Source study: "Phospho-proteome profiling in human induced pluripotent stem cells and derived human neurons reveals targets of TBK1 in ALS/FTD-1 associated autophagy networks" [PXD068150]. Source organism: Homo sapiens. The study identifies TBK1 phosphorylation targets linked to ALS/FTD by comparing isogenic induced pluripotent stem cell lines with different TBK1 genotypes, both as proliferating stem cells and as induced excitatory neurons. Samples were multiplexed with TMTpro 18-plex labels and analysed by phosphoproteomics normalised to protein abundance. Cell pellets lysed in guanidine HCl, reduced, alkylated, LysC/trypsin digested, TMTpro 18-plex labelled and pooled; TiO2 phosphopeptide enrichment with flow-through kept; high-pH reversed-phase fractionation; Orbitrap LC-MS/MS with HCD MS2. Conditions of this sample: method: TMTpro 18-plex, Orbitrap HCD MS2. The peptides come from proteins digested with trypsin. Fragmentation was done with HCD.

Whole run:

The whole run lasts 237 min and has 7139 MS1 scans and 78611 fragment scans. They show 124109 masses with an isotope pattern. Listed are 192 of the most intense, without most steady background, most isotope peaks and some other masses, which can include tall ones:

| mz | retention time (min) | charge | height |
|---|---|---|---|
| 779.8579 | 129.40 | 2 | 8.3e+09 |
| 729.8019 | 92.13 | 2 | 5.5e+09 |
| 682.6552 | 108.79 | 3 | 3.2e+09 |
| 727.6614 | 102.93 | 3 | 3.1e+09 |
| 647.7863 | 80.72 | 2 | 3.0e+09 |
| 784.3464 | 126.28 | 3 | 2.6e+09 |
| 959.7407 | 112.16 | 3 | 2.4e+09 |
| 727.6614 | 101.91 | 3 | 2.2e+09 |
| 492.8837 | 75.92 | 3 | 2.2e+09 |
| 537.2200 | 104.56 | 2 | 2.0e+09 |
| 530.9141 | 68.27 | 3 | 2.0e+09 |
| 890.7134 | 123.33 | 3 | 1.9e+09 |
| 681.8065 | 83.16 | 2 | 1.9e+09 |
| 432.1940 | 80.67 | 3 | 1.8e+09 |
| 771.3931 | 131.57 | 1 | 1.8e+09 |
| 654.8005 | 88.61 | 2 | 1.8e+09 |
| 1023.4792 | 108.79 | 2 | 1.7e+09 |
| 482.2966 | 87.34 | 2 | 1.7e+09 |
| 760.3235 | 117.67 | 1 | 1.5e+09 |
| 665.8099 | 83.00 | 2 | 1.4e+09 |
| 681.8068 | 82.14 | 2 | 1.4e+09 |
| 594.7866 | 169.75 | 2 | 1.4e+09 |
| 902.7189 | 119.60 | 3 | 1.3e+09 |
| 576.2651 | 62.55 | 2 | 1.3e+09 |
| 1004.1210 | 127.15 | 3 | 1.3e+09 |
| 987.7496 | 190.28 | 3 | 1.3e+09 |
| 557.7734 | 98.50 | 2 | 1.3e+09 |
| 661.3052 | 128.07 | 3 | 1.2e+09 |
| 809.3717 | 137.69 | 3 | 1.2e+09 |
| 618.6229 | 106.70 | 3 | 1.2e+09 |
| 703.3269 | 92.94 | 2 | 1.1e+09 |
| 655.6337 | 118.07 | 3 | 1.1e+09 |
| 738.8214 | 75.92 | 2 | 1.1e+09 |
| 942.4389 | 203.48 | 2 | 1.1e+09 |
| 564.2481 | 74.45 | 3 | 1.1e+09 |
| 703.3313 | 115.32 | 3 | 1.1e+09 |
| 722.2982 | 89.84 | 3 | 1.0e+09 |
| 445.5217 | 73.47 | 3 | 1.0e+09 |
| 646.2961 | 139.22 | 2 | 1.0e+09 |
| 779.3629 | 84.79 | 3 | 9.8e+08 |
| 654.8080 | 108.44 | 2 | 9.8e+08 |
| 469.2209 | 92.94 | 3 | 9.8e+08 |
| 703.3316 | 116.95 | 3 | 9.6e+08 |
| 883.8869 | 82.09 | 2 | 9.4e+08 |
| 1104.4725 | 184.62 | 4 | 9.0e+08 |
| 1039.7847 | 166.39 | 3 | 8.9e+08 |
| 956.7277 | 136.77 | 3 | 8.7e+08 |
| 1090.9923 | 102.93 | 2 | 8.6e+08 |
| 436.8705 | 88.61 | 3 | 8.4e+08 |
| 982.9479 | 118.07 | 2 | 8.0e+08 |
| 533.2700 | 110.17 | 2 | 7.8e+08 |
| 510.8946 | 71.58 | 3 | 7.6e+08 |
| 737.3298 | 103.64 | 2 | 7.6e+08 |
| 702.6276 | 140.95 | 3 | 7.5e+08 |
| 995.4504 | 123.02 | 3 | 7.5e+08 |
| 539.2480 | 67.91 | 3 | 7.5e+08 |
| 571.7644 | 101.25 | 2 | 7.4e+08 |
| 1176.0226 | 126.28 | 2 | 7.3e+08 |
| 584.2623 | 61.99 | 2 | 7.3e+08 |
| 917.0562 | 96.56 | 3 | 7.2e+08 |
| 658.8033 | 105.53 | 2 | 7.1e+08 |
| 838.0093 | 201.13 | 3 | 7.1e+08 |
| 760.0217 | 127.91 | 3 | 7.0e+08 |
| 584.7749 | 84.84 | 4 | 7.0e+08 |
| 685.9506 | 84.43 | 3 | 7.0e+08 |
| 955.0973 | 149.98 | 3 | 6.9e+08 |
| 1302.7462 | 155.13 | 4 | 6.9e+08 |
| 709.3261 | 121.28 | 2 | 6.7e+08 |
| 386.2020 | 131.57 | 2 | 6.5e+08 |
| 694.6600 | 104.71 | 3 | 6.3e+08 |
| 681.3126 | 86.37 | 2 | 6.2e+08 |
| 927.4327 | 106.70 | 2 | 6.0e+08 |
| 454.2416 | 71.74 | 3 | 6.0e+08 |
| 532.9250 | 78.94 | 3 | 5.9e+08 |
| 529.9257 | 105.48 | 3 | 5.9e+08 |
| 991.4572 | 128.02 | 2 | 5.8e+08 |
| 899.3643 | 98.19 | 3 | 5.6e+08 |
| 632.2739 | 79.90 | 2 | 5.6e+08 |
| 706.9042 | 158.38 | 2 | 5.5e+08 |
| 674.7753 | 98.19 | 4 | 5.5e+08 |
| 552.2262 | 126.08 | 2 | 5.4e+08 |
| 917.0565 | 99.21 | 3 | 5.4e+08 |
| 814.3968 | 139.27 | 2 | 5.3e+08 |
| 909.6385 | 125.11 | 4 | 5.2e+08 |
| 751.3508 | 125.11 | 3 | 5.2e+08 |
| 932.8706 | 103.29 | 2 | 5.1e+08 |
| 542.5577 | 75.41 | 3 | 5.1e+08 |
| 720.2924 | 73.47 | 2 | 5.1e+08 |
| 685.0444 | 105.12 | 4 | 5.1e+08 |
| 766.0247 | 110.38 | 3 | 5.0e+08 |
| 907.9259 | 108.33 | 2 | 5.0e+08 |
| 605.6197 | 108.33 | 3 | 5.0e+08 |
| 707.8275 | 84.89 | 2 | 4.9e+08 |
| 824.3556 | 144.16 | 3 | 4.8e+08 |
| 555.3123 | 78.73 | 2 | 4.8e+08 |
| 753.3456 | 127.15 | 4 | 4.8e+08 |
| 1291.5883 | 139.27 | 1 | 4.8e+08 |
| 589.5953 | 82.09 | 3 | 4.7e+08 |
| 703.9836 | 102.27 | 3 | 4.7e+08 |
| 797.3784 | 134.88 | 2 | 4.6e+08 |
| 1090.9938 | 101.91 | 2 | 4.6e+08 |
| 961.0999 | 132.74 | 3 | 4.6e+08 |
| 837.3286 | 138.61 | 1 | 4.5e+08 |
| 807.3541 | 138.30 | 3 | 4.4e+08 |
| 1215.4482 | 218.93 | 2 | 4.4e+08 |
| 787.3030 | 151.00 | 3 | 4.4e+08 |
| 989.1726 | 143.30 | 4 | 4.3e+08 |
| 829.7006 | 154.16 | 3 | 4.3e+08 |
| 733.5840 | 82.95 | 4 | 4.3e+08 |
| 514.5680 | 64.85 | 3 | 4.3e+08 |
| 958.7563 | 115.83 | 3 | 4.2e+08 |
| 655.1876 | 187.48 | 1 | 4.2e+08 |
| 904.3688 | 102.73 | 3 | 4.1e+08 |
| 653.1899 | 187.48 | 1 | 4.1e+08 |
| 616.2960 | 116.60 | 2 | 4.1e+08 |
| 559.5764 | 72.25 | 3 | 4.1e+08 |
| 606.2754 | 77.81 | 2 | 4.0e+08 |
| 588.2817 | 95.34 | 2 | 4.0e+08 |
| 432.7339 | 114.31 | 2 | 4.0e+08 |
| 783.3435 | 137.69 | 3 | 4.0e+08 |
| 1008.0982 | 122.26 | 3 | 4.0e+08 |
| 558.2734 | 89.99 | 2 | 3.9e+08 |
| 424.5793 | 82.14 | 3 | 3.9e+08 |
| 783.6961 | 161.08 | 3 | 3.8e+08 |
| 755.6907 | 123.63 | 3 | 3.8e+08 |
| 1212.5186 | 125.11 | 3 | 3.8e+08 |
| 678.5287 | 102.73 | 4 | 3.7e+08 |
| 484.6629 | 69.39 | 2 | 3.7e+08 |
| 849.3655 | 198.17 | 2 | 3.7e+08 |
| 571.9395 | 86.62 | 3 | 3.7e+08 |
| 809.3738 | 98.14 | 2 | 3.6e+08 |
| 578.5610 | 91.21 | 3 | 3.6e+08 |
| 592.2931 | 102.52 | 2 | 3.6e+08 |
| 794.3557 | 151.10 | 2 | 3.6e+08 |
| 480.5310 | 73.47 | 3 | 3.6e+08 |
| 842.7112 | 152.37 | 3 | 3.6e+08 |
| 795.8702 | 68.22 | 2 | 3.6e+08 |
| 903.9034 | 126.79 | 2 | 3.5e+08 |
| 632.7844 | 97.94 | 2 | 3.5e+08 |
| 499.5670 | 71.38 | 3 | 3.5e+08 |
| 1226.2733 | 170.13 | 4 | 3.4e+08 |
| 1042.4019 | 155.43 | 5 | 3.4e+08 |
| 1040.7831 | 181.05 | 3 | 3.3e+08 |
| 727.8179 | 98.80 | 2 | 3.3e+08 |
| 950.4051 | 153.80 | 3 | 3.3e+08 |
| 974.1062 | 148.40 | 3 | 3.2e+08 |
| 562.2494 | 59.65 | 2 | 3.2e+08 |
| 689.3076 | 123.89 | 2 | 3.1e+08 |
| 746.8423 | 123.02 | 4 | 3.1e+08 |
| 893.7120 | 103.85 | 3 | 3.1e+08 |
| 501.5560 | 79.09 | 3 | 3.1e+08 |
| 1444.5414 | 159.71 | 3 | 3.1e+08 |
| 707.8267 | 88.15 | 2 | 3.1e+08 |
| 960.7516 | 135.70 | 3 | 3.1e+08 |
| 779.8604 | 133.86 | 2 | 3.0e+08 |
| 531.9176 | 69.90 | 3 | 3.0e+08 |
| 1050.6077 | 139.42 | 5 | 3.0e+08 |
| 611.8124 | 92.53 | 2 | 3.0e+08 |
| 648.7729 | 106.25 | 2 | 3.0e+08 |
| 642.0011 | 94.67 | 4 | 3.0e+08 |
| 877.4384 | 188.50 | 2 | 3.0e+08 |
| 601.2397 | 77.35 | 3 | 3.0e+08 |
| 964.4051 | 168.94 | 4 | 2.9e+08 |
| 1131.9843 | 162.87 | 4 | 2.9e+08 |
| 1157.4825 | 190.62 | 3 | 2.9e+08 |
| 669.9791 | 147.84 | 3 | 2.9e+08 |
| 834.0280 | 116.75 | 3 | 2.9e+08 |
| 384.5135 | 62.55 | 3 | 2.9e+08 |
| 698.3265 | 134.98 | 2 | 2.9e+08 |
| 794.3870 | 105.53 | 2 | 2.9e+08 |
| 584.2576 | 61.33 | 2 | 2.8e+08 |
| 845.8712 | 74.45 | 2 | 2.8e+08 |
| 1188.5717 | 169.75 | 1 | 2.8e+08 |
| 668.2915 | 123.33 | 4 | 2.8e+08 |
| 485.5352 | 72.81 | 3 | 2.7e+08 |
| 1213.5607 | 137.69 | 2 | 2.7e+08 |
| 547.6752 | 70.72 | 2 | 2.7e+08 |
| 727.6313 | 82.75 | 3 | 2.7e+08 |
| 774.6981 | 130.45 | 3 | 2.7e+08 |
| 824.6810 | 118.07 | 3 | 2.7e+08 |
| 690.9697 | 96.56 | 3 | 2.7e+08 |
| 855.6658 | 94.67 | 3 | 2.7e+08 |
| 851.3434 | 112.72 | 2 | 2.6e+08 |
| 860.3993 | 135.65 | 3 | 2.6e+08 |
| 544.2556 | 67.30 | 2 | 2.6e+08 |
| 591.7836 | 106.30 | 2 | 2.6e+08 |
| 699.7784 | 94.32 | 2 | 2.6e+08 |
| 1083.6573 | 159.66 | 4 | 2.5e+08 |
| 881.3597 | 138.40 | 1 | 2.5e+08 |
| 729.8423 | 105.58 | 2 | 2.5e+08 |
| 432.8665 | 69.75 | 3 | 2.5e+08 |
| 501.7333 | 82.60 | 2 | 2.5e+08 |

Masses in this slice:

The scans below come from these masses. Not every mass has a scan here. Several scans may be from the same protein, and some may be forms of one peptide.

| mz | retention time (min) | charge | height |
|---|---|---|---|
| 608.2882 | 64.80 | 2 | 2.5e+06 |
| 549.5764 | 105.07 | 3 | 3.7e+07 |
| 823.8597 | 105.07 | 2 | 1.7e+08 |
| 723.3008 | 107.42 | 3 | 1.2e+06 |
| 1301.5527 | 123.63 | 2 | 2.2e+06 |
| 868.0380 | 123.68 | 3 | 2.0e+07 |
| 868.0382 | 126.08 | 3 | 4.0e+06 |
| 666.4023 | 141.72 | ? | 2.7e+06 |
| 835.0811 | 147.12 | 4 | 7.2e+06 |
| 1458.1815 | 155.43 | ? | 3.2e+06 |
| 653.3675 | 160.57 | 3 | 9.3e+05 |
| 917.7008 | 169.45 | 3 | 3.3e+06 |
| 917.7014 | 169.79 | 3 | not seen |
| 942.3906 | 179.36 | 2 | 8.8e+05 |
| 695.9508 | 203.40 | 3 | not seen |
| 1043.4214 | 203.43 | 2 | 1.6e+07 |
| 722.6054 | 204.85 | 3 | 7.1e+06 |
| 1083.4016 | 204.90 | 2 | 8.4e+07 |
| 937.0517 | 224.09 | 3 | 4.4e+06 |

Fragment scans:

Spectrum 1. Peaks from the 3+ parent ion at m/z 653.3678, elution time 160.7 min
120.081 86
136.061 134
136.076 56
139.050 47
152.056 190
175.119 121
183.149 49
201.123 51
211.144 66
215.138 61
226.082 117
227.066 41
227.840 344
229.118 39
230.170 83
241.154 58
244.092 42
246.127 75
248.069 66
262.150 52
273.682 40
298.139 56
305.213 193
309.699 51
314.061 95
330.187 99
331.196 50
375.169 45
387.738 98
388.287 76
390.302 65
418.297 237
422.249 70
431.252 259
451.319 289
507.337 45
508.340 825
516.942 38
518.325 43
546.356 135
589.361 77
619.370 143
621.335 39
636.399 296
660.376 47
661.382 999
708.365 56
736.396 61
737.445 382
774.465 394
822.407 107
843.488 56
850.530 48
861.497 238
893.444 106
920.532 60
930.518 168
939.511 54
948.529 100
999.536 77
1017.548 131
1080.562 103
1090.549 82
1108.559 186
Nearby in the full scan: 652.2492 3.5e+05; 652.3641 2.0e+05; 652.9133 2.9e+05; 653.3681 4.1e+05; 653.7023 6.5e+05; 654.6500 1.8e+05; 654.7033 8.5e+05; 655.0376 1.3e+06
Candidate sequences: {"(tmtpro)-LQDLSSC(cam)ITQGK(tmtpro)": "99%"}
Protein: Protein PML (PML, P29590)
Peak identities:
201.123 → int LS
215.138 → int IT
229.118 → int DL
244.092 → int QD
248.069 → int SC(cam)
305.213 → whole tag
375.169 → int C(cam)IT
390.302 → a1
418.297 → b1
451.319 → y1
508.340 → y2
546.356 → b2
619.370 → y3-NH3
636.399 → y3
661.382 → b3
737.445 → y4
774.465 → b4
843.488 → b5-H2O
850.530 → y5
861.497 → b5
920.532 → a6
930.518 → b6-H2O
948.529 → b6
1080.562 → y7-NH3
1090.549 → b7-H2O
1108.559 → b7

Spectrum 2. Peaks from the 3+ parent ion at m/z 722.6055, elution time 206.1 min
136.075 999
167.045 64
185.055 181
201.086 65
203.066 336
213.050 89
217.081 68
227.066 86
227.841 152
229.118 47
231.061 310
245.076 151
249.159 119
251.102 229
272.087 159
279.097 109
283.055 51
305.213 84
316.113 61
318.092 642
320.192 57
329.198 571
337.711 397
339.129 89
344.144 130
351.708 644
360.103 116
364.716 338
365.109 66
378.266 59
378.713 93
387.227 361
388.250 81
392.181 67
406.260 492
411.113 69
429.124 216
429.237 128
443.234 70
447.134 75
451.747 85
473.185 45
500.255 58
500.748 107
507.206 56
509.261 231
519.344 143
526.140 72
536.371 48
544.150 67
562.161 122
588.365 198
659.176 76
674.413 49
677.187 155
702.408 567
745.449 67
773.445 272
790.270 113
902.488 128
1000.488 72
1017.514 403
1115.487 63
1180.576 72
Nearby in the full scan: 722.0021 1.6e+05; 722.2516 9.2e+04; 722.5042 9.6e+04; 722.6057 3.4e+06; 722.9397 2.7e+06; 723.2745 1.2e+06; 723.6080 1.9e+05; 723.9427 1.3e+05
Candidate sequences: {"(tmtpro)-TLS(ph)NAEDYLDDEDS(ph)D": "99%"}
Protein: Osteoclast-stimulating factor 1 (OSTF1, Q92882)
Peak identities:
136.075 → immonium Y
201.086 → int AE
203.066 → y2-H3PO4
217.081 → int ED-CO
227.066 → int ED-H2O
229.118 → int LD
231.061 → int DD
245.076 → int ED
251.102 → int DY-CO
279.097 → int DY
305.213 → whole tag
316.113 → int AED
318.092 → y3-H3PO4
344.144 → int LDD
360.103 → int DDE
378.266 → a1
392.181 → int DYL
406.260 → b1
447.134 → y4-H3PO4
473.185 → int LDDE
507.206 → int DYLD
519.344 → b2
562.161 → y5-H3PO4
588.365 → b3-H3PO4
677.187 → y6-H3PO4
702.408 → b4-H3PO4
773.445 → b5-H3PO4
790.270 → y7-H3PO4
902.488 → b6-H3PO4
1017.514 → b7-H3PO4
1115.487 → b7
1180.576 → b8-H3PO4

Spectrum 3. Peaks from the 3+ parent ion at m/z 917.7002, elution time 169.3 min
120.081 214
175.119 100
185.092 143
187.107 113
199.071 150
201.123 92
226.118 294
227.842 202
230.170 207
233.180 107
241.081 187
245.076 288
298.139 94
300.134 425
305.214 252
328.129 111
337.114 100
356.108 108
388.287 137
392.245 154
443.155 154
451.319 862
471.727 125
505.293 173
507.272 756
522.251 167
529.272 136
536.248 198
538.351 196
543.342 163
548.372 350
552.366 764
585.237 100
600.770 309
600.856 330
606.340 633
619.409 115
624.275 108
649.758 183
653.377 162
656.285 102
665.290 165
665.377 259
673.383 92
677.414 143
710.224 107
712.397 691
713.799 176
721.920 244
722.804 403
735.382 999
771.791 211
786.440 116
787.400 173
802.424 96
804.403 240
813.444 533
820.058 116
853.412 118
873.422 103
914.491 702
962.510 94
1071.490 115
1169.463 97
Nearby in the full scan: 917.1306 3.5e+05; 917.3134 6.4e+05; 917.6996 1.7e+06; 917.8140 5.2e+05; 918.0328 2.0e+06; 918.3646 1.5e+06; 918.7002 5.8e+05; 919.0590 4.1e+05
Candidate sequences: {"(tmtpro)-SDVES(ph)S(ph)S(ph)EEEDVTTC(cam)TK(tmtpro)": "95%"}
Protein: Ceramide synthase 5 (CERS5, Q8N5B7)
Peak identities:
201.123 → int VT
245.076 → int ED
305.214 → whole tag
392.245 → b1
451.319 → y1
507.272 → b2
552.366 → y2
606.340 → b3
712.397 → y3
735.382 → b4
804.403 → b5-H3PO4
813.444 → y4
914.491 → y5

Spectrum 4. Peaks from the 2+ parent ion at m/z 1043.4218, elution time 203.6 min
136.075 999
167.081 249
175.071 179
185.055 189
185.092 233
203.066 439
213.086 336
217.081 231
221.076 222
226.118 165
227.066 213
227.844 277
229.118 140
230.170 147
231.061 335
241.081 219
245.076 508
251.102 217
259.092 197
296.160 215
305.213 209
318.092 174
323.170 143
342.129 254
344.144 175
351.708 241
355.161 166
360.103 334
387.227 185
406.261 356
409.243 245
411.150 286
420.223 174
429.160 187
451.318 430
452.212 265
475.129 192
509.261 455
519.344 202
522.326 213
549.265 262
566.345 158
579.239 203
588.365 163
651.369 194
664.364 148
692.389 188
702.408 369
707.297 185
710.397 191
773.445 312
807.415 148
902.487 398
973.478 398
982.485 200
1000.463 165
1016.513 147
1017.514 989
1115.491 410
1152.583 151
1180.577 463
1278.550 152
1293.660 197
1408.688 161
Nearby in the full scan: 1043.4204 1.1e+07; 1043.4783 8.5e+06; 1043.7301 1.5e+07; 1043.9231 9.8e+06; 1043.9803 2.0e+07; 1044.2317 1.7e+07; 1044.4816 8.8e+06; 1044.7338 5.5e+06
Against scan 2, the neutral mass is about 79.97 Da lighter. Recurring here: scan 2's b1, b2 and b7.
Candidate sequences: {"(tmtpro)-TLS(ph)NAEDYLDDEDSD": "99%"}
Protein: Osteoclast-stimulating factor 1 (OSTF1, Q92882)
Peak identities:
136.075 → immonium Y
203.066 → y2-H2O
221.076 → y2
305.213 → whole tag
318.092 → y3-H2O
344.144 → int LDD
360.103 → int DDE
406.261 → b1
475.129 → int DDED
519.344 → b2
588.365 → b3-H3PO4
702.408 → b4-H3PO4
773.445 → b5-H3PO4
902.487 → b6-H3PO4
1000.463 → b6
1017.514 → b7-H3PO4
1115.491 → b7
1180.577 → b8-H3PO4
1278.550 → b8
1293.660 → b9-H3PO4
1408.688 → b10-H3PO4

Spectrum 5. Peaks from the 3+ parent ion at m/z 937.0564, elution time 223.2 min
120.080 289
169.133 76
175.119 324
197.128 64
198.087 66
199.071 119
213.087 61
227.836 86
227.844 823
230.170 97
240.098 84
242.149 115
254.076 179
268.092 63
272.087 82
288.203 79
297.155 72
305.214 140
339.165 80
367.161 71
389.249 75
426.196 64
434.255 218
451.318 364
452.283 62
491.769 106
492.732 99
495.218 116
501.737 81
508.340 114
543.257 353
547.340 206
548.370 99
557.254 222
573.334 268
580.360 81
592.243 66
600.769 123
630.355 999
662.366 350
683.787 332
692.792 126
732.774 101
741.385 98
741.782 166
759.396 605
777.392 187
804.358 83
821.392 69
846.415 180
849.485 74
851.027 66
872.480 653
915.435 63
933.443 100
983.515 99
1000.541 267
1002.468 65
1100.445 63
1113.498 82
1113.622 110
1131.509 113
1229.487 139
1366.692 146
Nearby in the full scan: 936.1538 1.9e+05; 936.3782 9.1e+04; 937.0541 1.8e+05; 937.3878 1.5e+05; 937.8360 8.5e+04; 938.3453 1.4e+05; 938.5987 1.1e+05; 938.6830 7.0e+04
Candidate sequences: {"(tmtpro)-ELDDS(ph)SS(ph)ESS(ph)DLQLEGPSTLR": "30%", "(tmtpro)-ELDDS(ph)SS(ph)ES(ph)SDLQLEGPSTLR": "25%", "(tmtpro)-ELDDSS(ph)S(ph)ESS(ph)DLQLEGPSTLR": "15%", "(tmtpro)-ELDDSS(ph)S(ph)ES(ph)SDLQLEGPSTLR": "15%"}
Same sequence; the site is what is uncertain.
Protein: Protein PML (PML, P29590)
Peak identities (first sequence):
175.119 → y1
242.149 → int LQ
288.203 → y2
305.214 → whole tag
389.249 → y3
434.255 → b1
491.769 → y9-H2O++
547.340 → b2
573.334 → y5
630.355 → y6
662.366 → b3
741.385 → y7-H2O
759.396 → y7
777.392 → b4
846.415 → b5-H3PO4
872.480 → y8
933.443 → b6-H3PO4
983.515 → y9-NH3
1000.541 → y9
1100.445 → b7-H3PO4
1113.622 → y10
1229.487 → b8-H3PO4

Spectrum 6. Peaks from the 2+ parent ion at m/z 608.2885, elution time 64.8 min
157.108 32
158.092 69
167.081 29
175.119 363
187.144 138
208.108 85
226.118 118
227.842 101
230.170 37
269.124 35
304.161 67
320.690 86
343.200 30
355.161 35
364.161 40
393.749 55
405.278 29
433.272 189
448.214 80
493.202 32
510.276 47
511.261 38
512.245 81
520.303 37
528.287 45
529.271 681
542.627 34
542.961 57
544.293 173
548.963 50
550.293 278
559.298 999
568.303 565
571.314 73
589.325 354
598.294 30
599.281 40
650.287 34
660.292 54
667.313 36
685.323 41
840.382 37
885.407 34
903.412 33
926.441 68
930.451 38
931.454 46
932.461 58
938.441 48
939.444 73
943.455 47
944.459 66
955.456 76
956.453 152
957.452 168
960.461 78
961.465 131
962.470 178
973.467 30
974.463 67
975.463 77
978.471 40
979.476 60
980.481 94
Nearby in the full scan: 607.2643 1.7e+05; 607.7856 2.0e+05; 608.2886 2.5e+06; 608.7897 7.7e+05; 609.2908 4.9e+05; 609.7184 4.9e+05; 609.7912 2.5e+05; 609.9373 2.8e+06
Candidate sequences: {"(tmtpro)-QSS(ph)PQER": "65%"}
Protein: Chromatin remodeling regulator CECR2 (CECR2, Q9BXF3), if the peptide is right
Peak identities:
157.108 → y1-H2O
158.092 → y1-NH3
175.119 → y1
226.118 → int PQ
304.161 → y2
355.161 → int PQE
405.278 → a1
433.272 → b1
511.261 → y4-H2O
512.245 → y4-NH3
520.303 → b2
529.271 → y4
559.298 → prec-H3PO4++
589.325 → b3-H3PO4
598.294 → y5-H3PO4
599.281 → prec-H2O++
685.323 → y6-H3PO4

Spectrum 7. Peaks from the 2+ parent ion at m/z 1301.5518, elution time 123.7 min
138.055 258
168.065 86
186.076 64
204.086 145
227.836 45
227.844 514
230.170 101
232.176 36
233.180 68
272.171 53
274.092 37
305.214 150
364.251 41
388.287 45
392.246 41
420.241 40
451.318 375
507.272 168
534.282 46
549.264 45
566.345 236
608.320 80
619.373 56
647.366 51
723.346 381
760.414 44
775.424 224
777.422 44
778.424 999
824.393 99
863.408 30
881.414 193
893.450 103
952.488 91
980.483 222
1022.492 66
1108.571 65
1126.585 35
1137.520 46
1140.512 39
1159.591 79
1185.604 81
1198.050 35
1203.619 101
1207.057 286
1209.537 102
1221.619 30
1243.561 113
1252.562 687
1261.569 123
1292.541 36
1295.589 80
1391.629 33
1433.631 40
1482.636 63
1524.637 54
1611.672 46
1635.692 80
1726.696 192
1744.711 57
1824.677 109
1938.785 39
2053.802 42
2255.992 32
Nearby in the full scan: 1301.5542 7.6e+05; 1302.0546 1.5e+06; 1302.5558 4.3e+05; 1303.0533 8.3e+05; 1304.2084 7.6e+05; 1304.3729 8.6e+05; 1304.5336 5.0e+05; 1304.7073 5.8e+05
Candidate sequences: {"(tmtpro)-SDTDTGVC(cam)S(ph)GTDEDPDDK(tmtpro)": "98%"}
Protein: WD repeat-containing protein 44 (WDR44, Q5JSH3)
Peak identities:
305.214 → whole tag
364.251 → a1
392.246 → b1
451.318 → y1
507.272 → b2
566.345 → y2
608.320 → b3
723.346 → b4
760.414 → y4-H2O
778.424 → y4
824.393 → b5
863.408 → b6-H2O
881.414 → b6
893.450 → y5
952.488 → a7
980.483 → b7
1022.492 → y6
1137.520 → y7
1140.512 → b8
1209.537 → b9-H3PO4
1252.562 → prec-H3PO4++
1292.541 → prec-H2O++
1295.589 → y9
1482.636 → b12-H3PO4
1524.637 → y11-H3PO4
1611.672 → b13-H3PO4
1726.696 → b14-H3PO4
1824.677 → b14
1938.785 → b16-H3PO4
2053.802 → b17-H3PO4

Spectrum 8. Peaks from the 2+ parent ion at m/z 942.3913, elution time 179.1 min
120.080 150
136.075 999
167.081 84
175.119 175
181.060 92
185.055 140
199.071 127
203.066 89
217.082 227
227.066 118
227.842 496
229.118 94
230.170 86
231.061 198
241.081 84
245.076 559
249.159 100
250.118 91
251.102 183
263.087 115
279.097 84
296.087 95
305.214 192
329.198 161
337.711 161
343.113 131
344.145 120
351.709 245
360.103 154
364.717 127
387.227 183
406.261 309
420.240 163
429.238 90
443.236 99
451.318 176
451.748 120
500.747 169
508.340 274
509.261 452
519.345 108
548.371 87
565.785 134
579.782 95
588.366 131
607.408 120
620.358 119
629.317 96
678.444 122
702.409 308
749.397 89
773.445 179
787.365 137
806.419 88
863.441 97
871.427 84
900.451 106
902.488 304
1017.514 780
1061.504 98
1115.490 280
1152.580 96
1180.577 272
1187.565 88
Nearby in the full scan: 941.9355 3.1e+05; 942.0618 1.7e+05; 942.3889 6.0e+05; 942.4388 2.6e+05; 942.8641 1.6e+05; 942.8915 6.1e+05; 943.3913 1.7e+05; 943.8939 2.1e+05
Against scan 4, the neutral mass is about 202.06 Da lighter. Shared peaks include scan 4's b1, b2 and b7.
Candidate sequences: {"(tmtpro)-TLS(ph)NAEDYLDDED": "99%"}
Protein: Osteoclast-stimulating factor 1 (OSTF1, Q92882)
Peak identities:
136.075 → immonium Y
245.076 → y2-H2O
263.087 → y2
305.214 → whole tag
344.145 → int LDD
360.103 → y3-H2O
406.261 → b1
519.345 → b2
588.366 → b3-H3PO4
702.409 → b4-H3PO4
773.445 → b5-H3PO4
871.427 → b5
902.488 → b6-H3PO4
1017.514 → b7-H3PO4
1115.490 → b7
1180.577 → b8-H3PO4

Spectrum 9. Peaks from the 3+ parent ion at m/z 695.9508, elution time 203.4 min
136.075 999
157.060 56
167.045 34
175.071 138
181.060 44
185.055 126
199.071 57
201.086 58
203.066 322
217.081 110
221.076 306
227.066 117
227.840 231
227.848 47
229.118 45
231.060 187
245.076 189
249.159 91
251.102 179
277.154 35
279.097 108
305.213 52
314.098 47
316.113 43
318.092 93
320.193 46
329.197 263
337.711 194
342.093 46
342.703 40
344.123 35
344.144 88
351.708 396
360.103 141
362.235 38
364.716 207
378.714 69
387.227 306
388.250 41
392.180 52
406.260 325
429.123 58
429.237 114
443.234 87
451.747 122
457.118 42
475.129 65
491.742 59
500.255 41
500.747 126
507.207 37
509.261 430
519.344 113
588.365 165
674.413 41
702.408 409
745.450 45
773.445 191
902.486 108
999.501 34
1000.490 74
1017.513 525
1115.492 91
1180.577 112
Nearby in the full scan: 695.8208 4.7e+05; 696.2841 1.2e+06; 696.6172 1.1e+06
Same neutral mass as scan 4, at another charge and at about the same time. Shared peaks include that scan's b1, b2, b7 and y2.
Candidate sequences: {"(tmtpro)-TLS(ph)NAEDYLDDEDSD": "99%"}
Protein: Osteoclast-stimulating factor 1 (OSTF1, Q92882)
Peak identities:
136.075 → immonium Y
201.086 → int AE
203.066 → y2-H2O
217.081 → int ED-CO
221.076 → y2
227.066 → int ED-H2O
229.118 → int LD
231.060 → int DD
245.076 → int ED
249.159 → int YL-CO
251.102 → int DY-CO
277.154 → int YL
279.097 → int DY
305.213 → whole tag
316.113 → int AED
318.092 → y3-H2O
342.093 → int DDE-H2O
344.144 → int LDD
360.103 → int DDE
392.180 → int DYL
406.260 → b1
475.129 → int DDED
507.207 → int DYLD
519.344 → b2
588.365 → b3-H3PO4
702.408 → b4-H3PO4
773.445 → b5-H3PO4
902.486 → b6-H3PO4
1017.513 → b7-H3PO4
1115.492 → b7
1180.577 → b8-H3PO4

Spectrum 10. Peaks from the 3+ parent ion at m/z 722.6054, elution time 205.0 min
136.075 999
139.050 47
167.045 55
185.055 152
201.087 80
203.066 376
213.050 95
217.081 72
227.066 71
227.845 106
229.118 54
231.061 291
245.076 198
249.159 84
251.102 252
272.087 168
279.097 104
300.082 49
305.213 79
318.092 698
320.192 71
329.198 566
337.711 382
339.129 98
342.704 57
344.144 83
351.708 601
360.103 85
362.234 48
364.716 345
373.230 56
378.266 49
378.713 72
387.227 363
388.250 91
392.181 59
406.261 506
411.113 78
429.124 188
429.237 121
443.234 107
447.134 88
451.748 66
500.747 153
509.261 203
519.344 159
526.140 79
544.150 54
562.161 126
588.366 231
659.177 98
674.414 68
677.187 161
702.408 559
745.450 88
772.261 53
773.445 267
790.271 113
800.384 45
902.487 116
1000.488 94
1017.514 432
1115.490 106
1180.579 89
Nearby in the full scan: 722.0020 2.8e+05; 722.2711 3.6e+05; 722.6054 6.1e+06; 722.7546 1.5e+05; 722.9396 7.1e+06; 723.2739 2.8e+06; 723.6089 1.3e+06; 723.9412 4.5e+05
The same precursor as scan 2. Recurring here: scan 2's b1, b2 and b7.
Candidate sequences: {"(tmtpro)-TLS(ph)NAEDYLDDEDS(ph)D": "99%"}
Protein: Osteoclast-stimulating factor 1 (OSTF1, Q92882)
Peak identities:
136.075 → immonium Y
201.087 → int AE
203.066 → y2-H3PO4
217.081 → int ED-CO
227.066 → int ED-H2O
229.118 → int LD
231.061 → int DD
245.076 → int ED
251.102 → int DY-CO
279.097 → int DY
305.213 → whole tag
318.092 → y3-H3PO4
344.144 → int LDD
360.103 → int DDE
378.266 → a1
392.181 → int DYL
406.261 → b1
447.134 → y4-H3PO4
519.344 → b2
562.161 → y5-H3PO4
588.366 → b3-H3PO4
677.187 → y6-H3PO4
702.408 → b4-H3PO4
773.445 → b5-H3PO4
790.271 → y7-H3PO4
800.384 → b4
902.487 → b6-H3PO4
1017.514 → b7-H3PO4
1115.490 → b7
1180.579 → b8-H3PO4

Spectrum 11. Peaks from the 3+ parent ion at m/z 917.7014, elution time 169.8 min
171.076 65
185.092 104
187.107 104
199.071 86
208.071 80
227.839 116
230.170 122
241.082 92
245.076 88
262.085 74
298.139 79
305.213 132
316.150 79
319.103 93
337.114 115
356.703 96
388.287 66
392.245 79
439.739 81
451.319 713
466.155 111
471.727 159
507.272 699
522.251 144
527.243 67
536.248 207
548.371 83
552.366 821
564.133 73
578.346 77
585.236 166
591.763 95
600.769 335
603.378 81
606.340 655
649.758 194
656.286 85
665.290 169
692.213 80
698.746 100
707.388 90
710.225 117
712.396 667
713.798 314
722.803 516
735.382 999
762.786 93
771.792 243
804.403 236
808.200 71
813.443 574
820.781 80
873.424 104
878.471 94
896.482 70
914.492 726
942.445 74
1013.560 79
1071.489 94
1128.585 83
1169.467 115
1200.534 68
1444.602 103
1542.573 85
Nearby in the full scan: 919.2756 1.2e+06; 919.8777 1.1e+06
The same precursor as scan 3. Recurring here: scan 3's b2, b3, b4, y1, y2, y3, y4 and y5.
Candidate sequences: {"(tmtpro)-SDVES(ph)S(ph)S(ph)EEEDVTTC(cam)TK(tmtpro)": "95%"}
Protein: Ceramide synthase 5 (CERS5, Q8N5B7)
Peak identities:
245.076 → int ED
262.085 → int TC(cam)
298.139 → int DVT-H2O
305.213 → whole tag
316.150 → int DVT
356.703 → y3++
392.245 → b1
451.319 → y1
507.272 → b2
552.366 → y2
578.346 → a3
606.340 → b3
707.388 → a4
712.396 → y3
735.382 → b4
804.403 → b5-H3PO4
813.443 → y4
896.482 → y5-H2O
914.492 → y5
1013.560 → y6
1128.585 → y7

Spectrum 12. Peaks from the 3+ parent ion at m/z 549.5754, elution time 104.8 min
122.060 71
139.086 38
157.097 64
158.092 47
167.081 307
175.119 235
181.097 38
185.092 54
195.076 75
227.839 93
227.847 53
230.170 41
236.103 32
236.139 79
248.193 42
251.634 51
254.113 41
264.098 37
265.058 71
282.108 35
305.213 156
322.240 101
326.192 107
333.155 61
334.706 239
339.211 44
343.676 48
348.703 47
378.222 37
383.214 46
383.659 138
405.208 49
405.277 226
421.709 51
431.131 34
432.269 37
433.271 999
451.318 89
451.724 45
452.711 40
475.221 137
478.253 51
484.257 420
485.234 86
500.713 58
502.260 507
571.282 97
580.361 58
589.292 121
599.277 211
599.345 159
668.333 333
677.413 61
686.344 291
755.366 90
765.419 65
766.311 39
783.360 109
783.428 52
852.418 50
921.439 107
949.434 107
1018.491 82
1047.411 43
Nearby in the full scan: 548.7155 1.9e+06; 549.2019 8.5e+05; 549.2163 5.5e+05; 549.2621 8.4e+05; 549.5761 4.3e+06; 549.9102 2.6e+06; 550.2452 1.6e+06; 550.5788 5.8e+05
Candidate sequences: {"(tmtpro)-QPS(ph)PS(ph)PSPTER": "55%", "(tmtpro)-QPS(ph)PSPS(ph)PTER": "40%"}
Same sequence; the site is what is uncertain.
Protein: Protein PML (PML, P29590)
Peak identities (first sequence):
157.097 → int PS-CO
158.092 → y1-NH3
167.081 → int PS-H2O
175.119 → y1
185.092 → int PS
251.634 → y4++
265.058 → int PS(ph)
305.213 → whole tag
343.676 → y6++
405.208 → y3
405.277 → a1
433.271 → b1
485.234 → y4-NH3
502.260 → y4
571.282 → y5-H2O
589.292 → y5
599.345 → b3-H3PO4
668.333 → y6-H2O
686.344 → y6
755.366 → y7-H3PO4
852.418 → y8-H3PO4

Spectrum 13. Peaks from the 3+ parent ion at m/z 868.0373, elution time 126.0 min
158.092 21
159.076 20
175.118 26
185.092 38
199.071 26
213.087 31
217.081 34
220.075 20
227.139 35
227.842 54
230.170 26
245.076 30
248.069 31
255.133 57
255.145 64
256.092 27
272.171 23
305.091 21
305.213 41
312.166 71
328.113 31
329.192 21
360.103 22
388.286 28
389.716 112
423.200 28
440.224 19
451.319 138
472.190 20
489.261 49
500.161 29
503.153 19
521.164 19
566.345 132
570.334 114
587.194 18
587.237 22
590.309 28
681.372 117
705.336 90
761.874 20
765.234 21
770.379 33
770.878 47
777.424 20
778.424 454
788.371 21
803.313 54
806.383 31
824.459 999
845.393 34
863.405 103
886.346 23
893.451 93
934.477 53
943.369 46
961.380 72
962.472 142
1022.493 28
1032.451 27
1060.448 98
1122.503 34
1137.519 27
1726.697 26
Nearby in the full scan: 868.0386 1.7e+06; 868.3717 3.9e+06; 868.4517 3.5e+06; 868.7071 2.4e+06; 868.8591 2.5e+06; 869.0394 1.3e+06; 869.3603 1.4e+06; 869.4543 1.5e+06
Same neutral mass as scan 7, at another charge, but 2 min later. A modification may sit on another residue here, which would move the fragments between the two sites. The peaks in common include that scan's y1, y2, y4, y5, y6 and y7.
Candidate sequences: {"(tmtpro)-S(ph)DTDTGVC(cam)SGTDEDPDDK(tmtpro)": "95%"}
Protein: WD repeat-containing protein 44 (WDR44, Q5JSH3)
Peak identities:
159.076 → int TG
185.092 → int DP-CO
199.071 → int DT-H2O
213.087 → int DP
217.081 → int DT
220.075 → int C(cam)S-CO
245.076 → int DE
248.069 → int C(cam)S
305.091 → int C(cam)SG
305.213 → whole tag
328.113 → int DPD
360.103 → int DED
389.716 → y4++
451.319 → y1
489.261 → b2-H3PO4
566.345 → y2
587.237 → b2
590.309 → b3-H3PO4
681.372 → y3
705.336 → b4-H3PO4
778.424 → y4
803.313 → b4
806.383 → b5-H3PO4
863.405 → b6-H3PO4
886.346 → b5-H2O
893.451 → y5
943.369 → b6-H2O
961.380 → b6
962.472 → b7-H3PO4
1022.493 → y6
1032.451 → a7
1060.448 → b7
1122.503 → b8-H3PO4
1137.519 → y7
1726.697 → b14-H3PO4

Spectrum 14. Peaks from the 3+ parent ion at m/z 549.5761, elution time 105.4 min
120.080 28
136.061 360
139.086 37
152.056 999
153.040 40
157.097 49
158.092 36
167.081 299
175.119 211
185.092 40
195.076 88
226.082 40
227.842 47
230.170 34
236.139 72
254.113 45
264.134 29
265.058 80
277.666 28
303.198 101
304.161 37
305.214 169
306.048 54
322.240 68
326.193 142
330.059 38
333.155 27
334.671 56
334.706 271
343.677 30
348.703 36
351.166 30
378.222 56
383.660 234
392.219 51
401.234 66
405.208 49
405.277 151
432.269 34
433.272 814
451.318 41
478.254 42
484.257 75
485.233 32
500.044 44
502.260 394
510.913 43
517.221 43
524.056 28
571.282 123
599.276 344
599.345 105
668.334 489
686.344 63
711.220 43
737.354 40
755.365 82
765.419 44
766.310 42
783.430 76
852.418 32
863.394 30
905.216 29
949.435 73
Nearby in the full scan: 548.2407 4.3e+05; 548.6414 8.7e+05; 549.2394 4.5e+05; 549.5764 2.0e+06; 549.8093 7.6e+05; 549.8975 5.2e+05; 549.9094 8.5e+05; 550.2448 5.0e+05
Candidate sequences: {"(tmtpro)-QPS(ph)PSPS(ph)PTER": "99%"}
Protein: Protein PML (PML, P29590)
Peak identities:
157.097 → int PS-CO
158.092 → y1-NH3
167.081 → int PS-H2O
175.119 → y1
185.092 → int PS
265.058 → int PS(ph)
304.161 → y2
305.214 → whole tag
334.671 → y6-H3PO4++
383.660 → y6++
405.208 → y3
405.277 → a1
433.272 → b1
485.233 → y4-NH3
502.260 → y4
571.282 → y5-H3PO4
599.345 → b3-H3PO4
668.334 → y6-H3PO4
755.365 → y7-H3PO4
766.310 → y6
783.430 → b5-H3PO4
852.418 → y8-H3PO4
863.394 → b5-H2O

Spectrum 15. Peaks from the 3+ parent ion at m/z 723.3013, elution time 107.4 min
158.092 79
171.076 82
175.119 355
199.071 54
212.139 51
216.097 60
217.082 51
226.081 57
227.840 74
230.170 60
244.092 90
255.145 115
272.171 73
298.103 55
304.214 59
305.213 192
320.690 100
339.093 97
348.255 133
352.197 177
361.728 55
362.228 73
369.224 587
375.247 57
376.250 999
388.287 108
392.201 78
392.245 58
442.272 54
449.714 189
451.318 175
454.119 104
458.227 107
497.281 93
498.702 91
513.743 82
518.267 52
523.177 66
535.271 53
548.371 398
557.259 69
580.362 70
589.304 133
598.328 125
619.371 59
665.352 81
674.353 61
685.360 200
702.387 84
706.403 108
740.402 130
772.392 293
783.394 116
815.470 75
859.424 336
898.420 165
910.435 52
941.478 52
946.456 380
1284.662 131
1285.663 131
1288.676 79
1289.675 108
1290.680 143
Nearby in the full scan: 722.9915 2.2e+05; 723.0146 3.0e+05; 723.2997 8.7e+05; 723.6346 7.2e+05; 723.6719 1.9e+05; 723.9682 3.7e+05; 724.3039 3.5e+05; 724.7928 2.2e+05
Candidate sequences: {"(tmtpro)-APS(ph)S(ph)GDDQSSSSTQPPR": "99%"}
Protein: Chromatin remodeling regulator CECR2 (CECR2, Q9BXF3)
Peak identities:
158.092 → y1-NH3
175.119 → y1
216.097 → int QS
244.092 → int DQ
255.145 → y2-NH3
272.171 → y2
305.213 → whole tag
348.255 → a1
352.197 → y3-NH3
369.224 → y3
376.250 → b1
497.281 → y4
598.328 → y5
685.360 → y6
772.392 → y7
859.424 → y8
946.456 → y9

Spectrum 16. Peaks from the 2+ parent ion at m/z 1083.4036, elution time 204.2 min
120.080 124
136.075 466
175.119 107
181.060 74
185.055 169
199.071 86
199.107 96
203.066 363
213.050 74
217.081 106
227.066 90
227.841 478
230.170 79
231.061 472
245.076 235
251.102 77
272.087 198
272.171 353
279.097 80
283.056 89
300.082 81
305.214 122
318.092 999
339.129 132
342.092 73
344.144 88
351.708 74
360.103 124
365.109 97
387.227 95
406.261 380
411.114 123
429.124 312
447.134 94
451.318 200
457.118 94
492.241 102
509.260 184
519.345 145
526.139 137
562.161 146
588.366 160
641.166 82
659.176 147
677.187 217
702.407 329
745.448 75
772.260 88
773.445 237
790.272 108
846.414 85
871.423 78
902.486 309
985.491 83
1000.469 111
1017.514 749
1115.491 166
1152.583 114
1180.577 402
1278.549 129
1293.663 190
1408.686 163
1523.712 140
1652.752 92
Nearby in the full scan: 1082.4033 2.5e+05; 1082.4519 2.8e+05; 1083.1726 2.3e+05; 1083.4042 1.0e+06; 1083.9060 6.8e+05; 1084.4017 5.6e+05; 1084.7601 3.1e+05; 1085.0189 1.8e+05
Same neutral mass as scan 10, in a different charge state. The peaks in common include that scan's b1, b2 and b7.
Candidate sequences: {"(tmtpro)-TLS(ph)NAEDYLDDEDS(ph)D": "99%"}
Protein: Osteoclast-stimulating factor 1 (OSTF1, Q92882)
Peak identities:
136.075 → immonium Y
203.066 → y2-H3PO4
217.081 → int ED-CO
227.066 → int ED-H2O
231.061 → int DD
245.076 → int ED
251.102 → int DY-CO
279.097 → int DY
305.214 → whole tag
318.092 → y3-H3PO4
342.092 → int DDE-H2O
344.144 → int LDD
360.103 → int DDE
406.261 → b1
447.134 → y4-H3PO4
519.345 → b2
562.161 → y5-H3PO4
588.366 → b3-H3PO4
677.187 → y6-H3PO4
702.407 → b4-H3PO4
773.445 → b5-H3PO4
790.272 → y7-H3PO4
871.423 → b5
902.486 → b6-H3PO4
1000.469 → b6
1017.514 → b7-H3PO4
1115.491 → b7
1180.577 → b8-H3PO4
1278.549 → b8
1293.663 → b9-H3PO4
1408.686 → b10-H3PO4
1523.712 → b11-H3PO4
1652.752 → b12-H3PO4

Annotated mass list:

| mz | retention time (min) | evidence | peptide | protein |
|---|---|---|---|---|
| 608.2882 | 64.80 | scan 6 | (tmtpro)-QSS(ph)PQER (uncertain) | CECR2, if the peptide is right |
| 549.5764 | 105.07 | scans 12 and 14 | (tmtpro)-QPS(ph)PSPS(ph)PTER | PML |
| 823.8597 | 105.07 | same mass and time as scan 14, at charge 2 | (tmtpro)-QPS(ph)PSPS(ph)PTER | PML |
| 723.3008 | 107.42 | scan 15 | (tmtpro)-APS(ph)S(ph)GDDQSSSSTQPPR | CECR2 |
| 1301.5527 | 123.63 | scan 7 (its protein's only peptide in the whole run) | (tmtpro)-SDTDTGVC(cam)S(ph)GTDEDPDDK(tmtpro) | WDR44 (rests on one peptide) |
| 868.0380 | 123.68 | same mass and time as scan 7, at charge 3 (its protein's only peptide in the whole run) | (tmtpro)-SDTDTGVC(cam)S(ph)GTDEDPDDK(tmtpro) | WDR44 (rests on one peptide) |
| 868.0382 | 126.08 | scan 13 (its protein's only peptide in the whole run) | (tmtpro)-S(ph)DTDTGVC(cam)SGTDEDPDDK(tmtpro) | WDR44 (rests on one peptide) |
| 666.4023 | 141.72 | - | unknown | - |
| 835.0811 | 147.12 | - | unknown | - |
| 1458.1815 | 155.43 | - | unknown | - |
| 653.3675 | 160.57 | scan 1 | (tmtpro)-LQDLSSC(cam)ITQGK(tmtpro) | PML |
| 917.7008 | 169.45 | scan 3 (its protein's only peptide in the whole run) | (tmtpro)-SDVES(ph)S(ph)S(ph)EEEDVTTC(cam)TK(tmtpro) | CERS5 (rests on one peptide) |
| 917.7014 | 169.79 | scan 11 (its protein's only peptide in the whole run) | (tmtpro)-SDVES(ph)S(ph)S(ph)EEEDVTTC(cam)TK(tmtpro) | CERS5 (rests on one peptide) |
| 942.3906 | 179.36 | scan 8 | (tmtpro)-TLS(ph)NAEDYLDDED | OSTF1 |
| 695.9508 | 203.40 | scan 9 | (tmtpro)-TLS(ph)NAEDYLDDEDSD | OSTF1 |
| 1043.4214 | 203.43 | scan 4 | (tmtpro)-TLS(ph)NAEDYLDDEDSD | OSTF1 |
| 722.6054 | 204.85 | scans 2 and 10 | (tmtpro)-TLS(ph)NAEDYLDDEDS(ph)D | OSTF1 |
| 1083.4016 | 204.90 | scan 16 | (tmtpro)-TLS(ph)NAEDYLDDEDS(ph)D | OSTF1 |
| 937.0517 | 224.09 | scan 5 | (tmtpro)-ELDDS(ph)SS(ph)ESS(ph)DLQLEGPSTLR (site uncertain) | PML |

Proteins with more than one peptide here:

- Scans 1, 5, 12 and 14: 3 peptides of Protein PML (PML, P29590). These scans cover residues 34-44, 383-394 and 574-594 of its 882 residues.
- Scans 2, 4, 8, 9, 10 and 16: 2 peptides of Osteoclast-stimulating factor 1 (OSTF1, Q92882). These scans cover residues 200-214 of its 214 residues.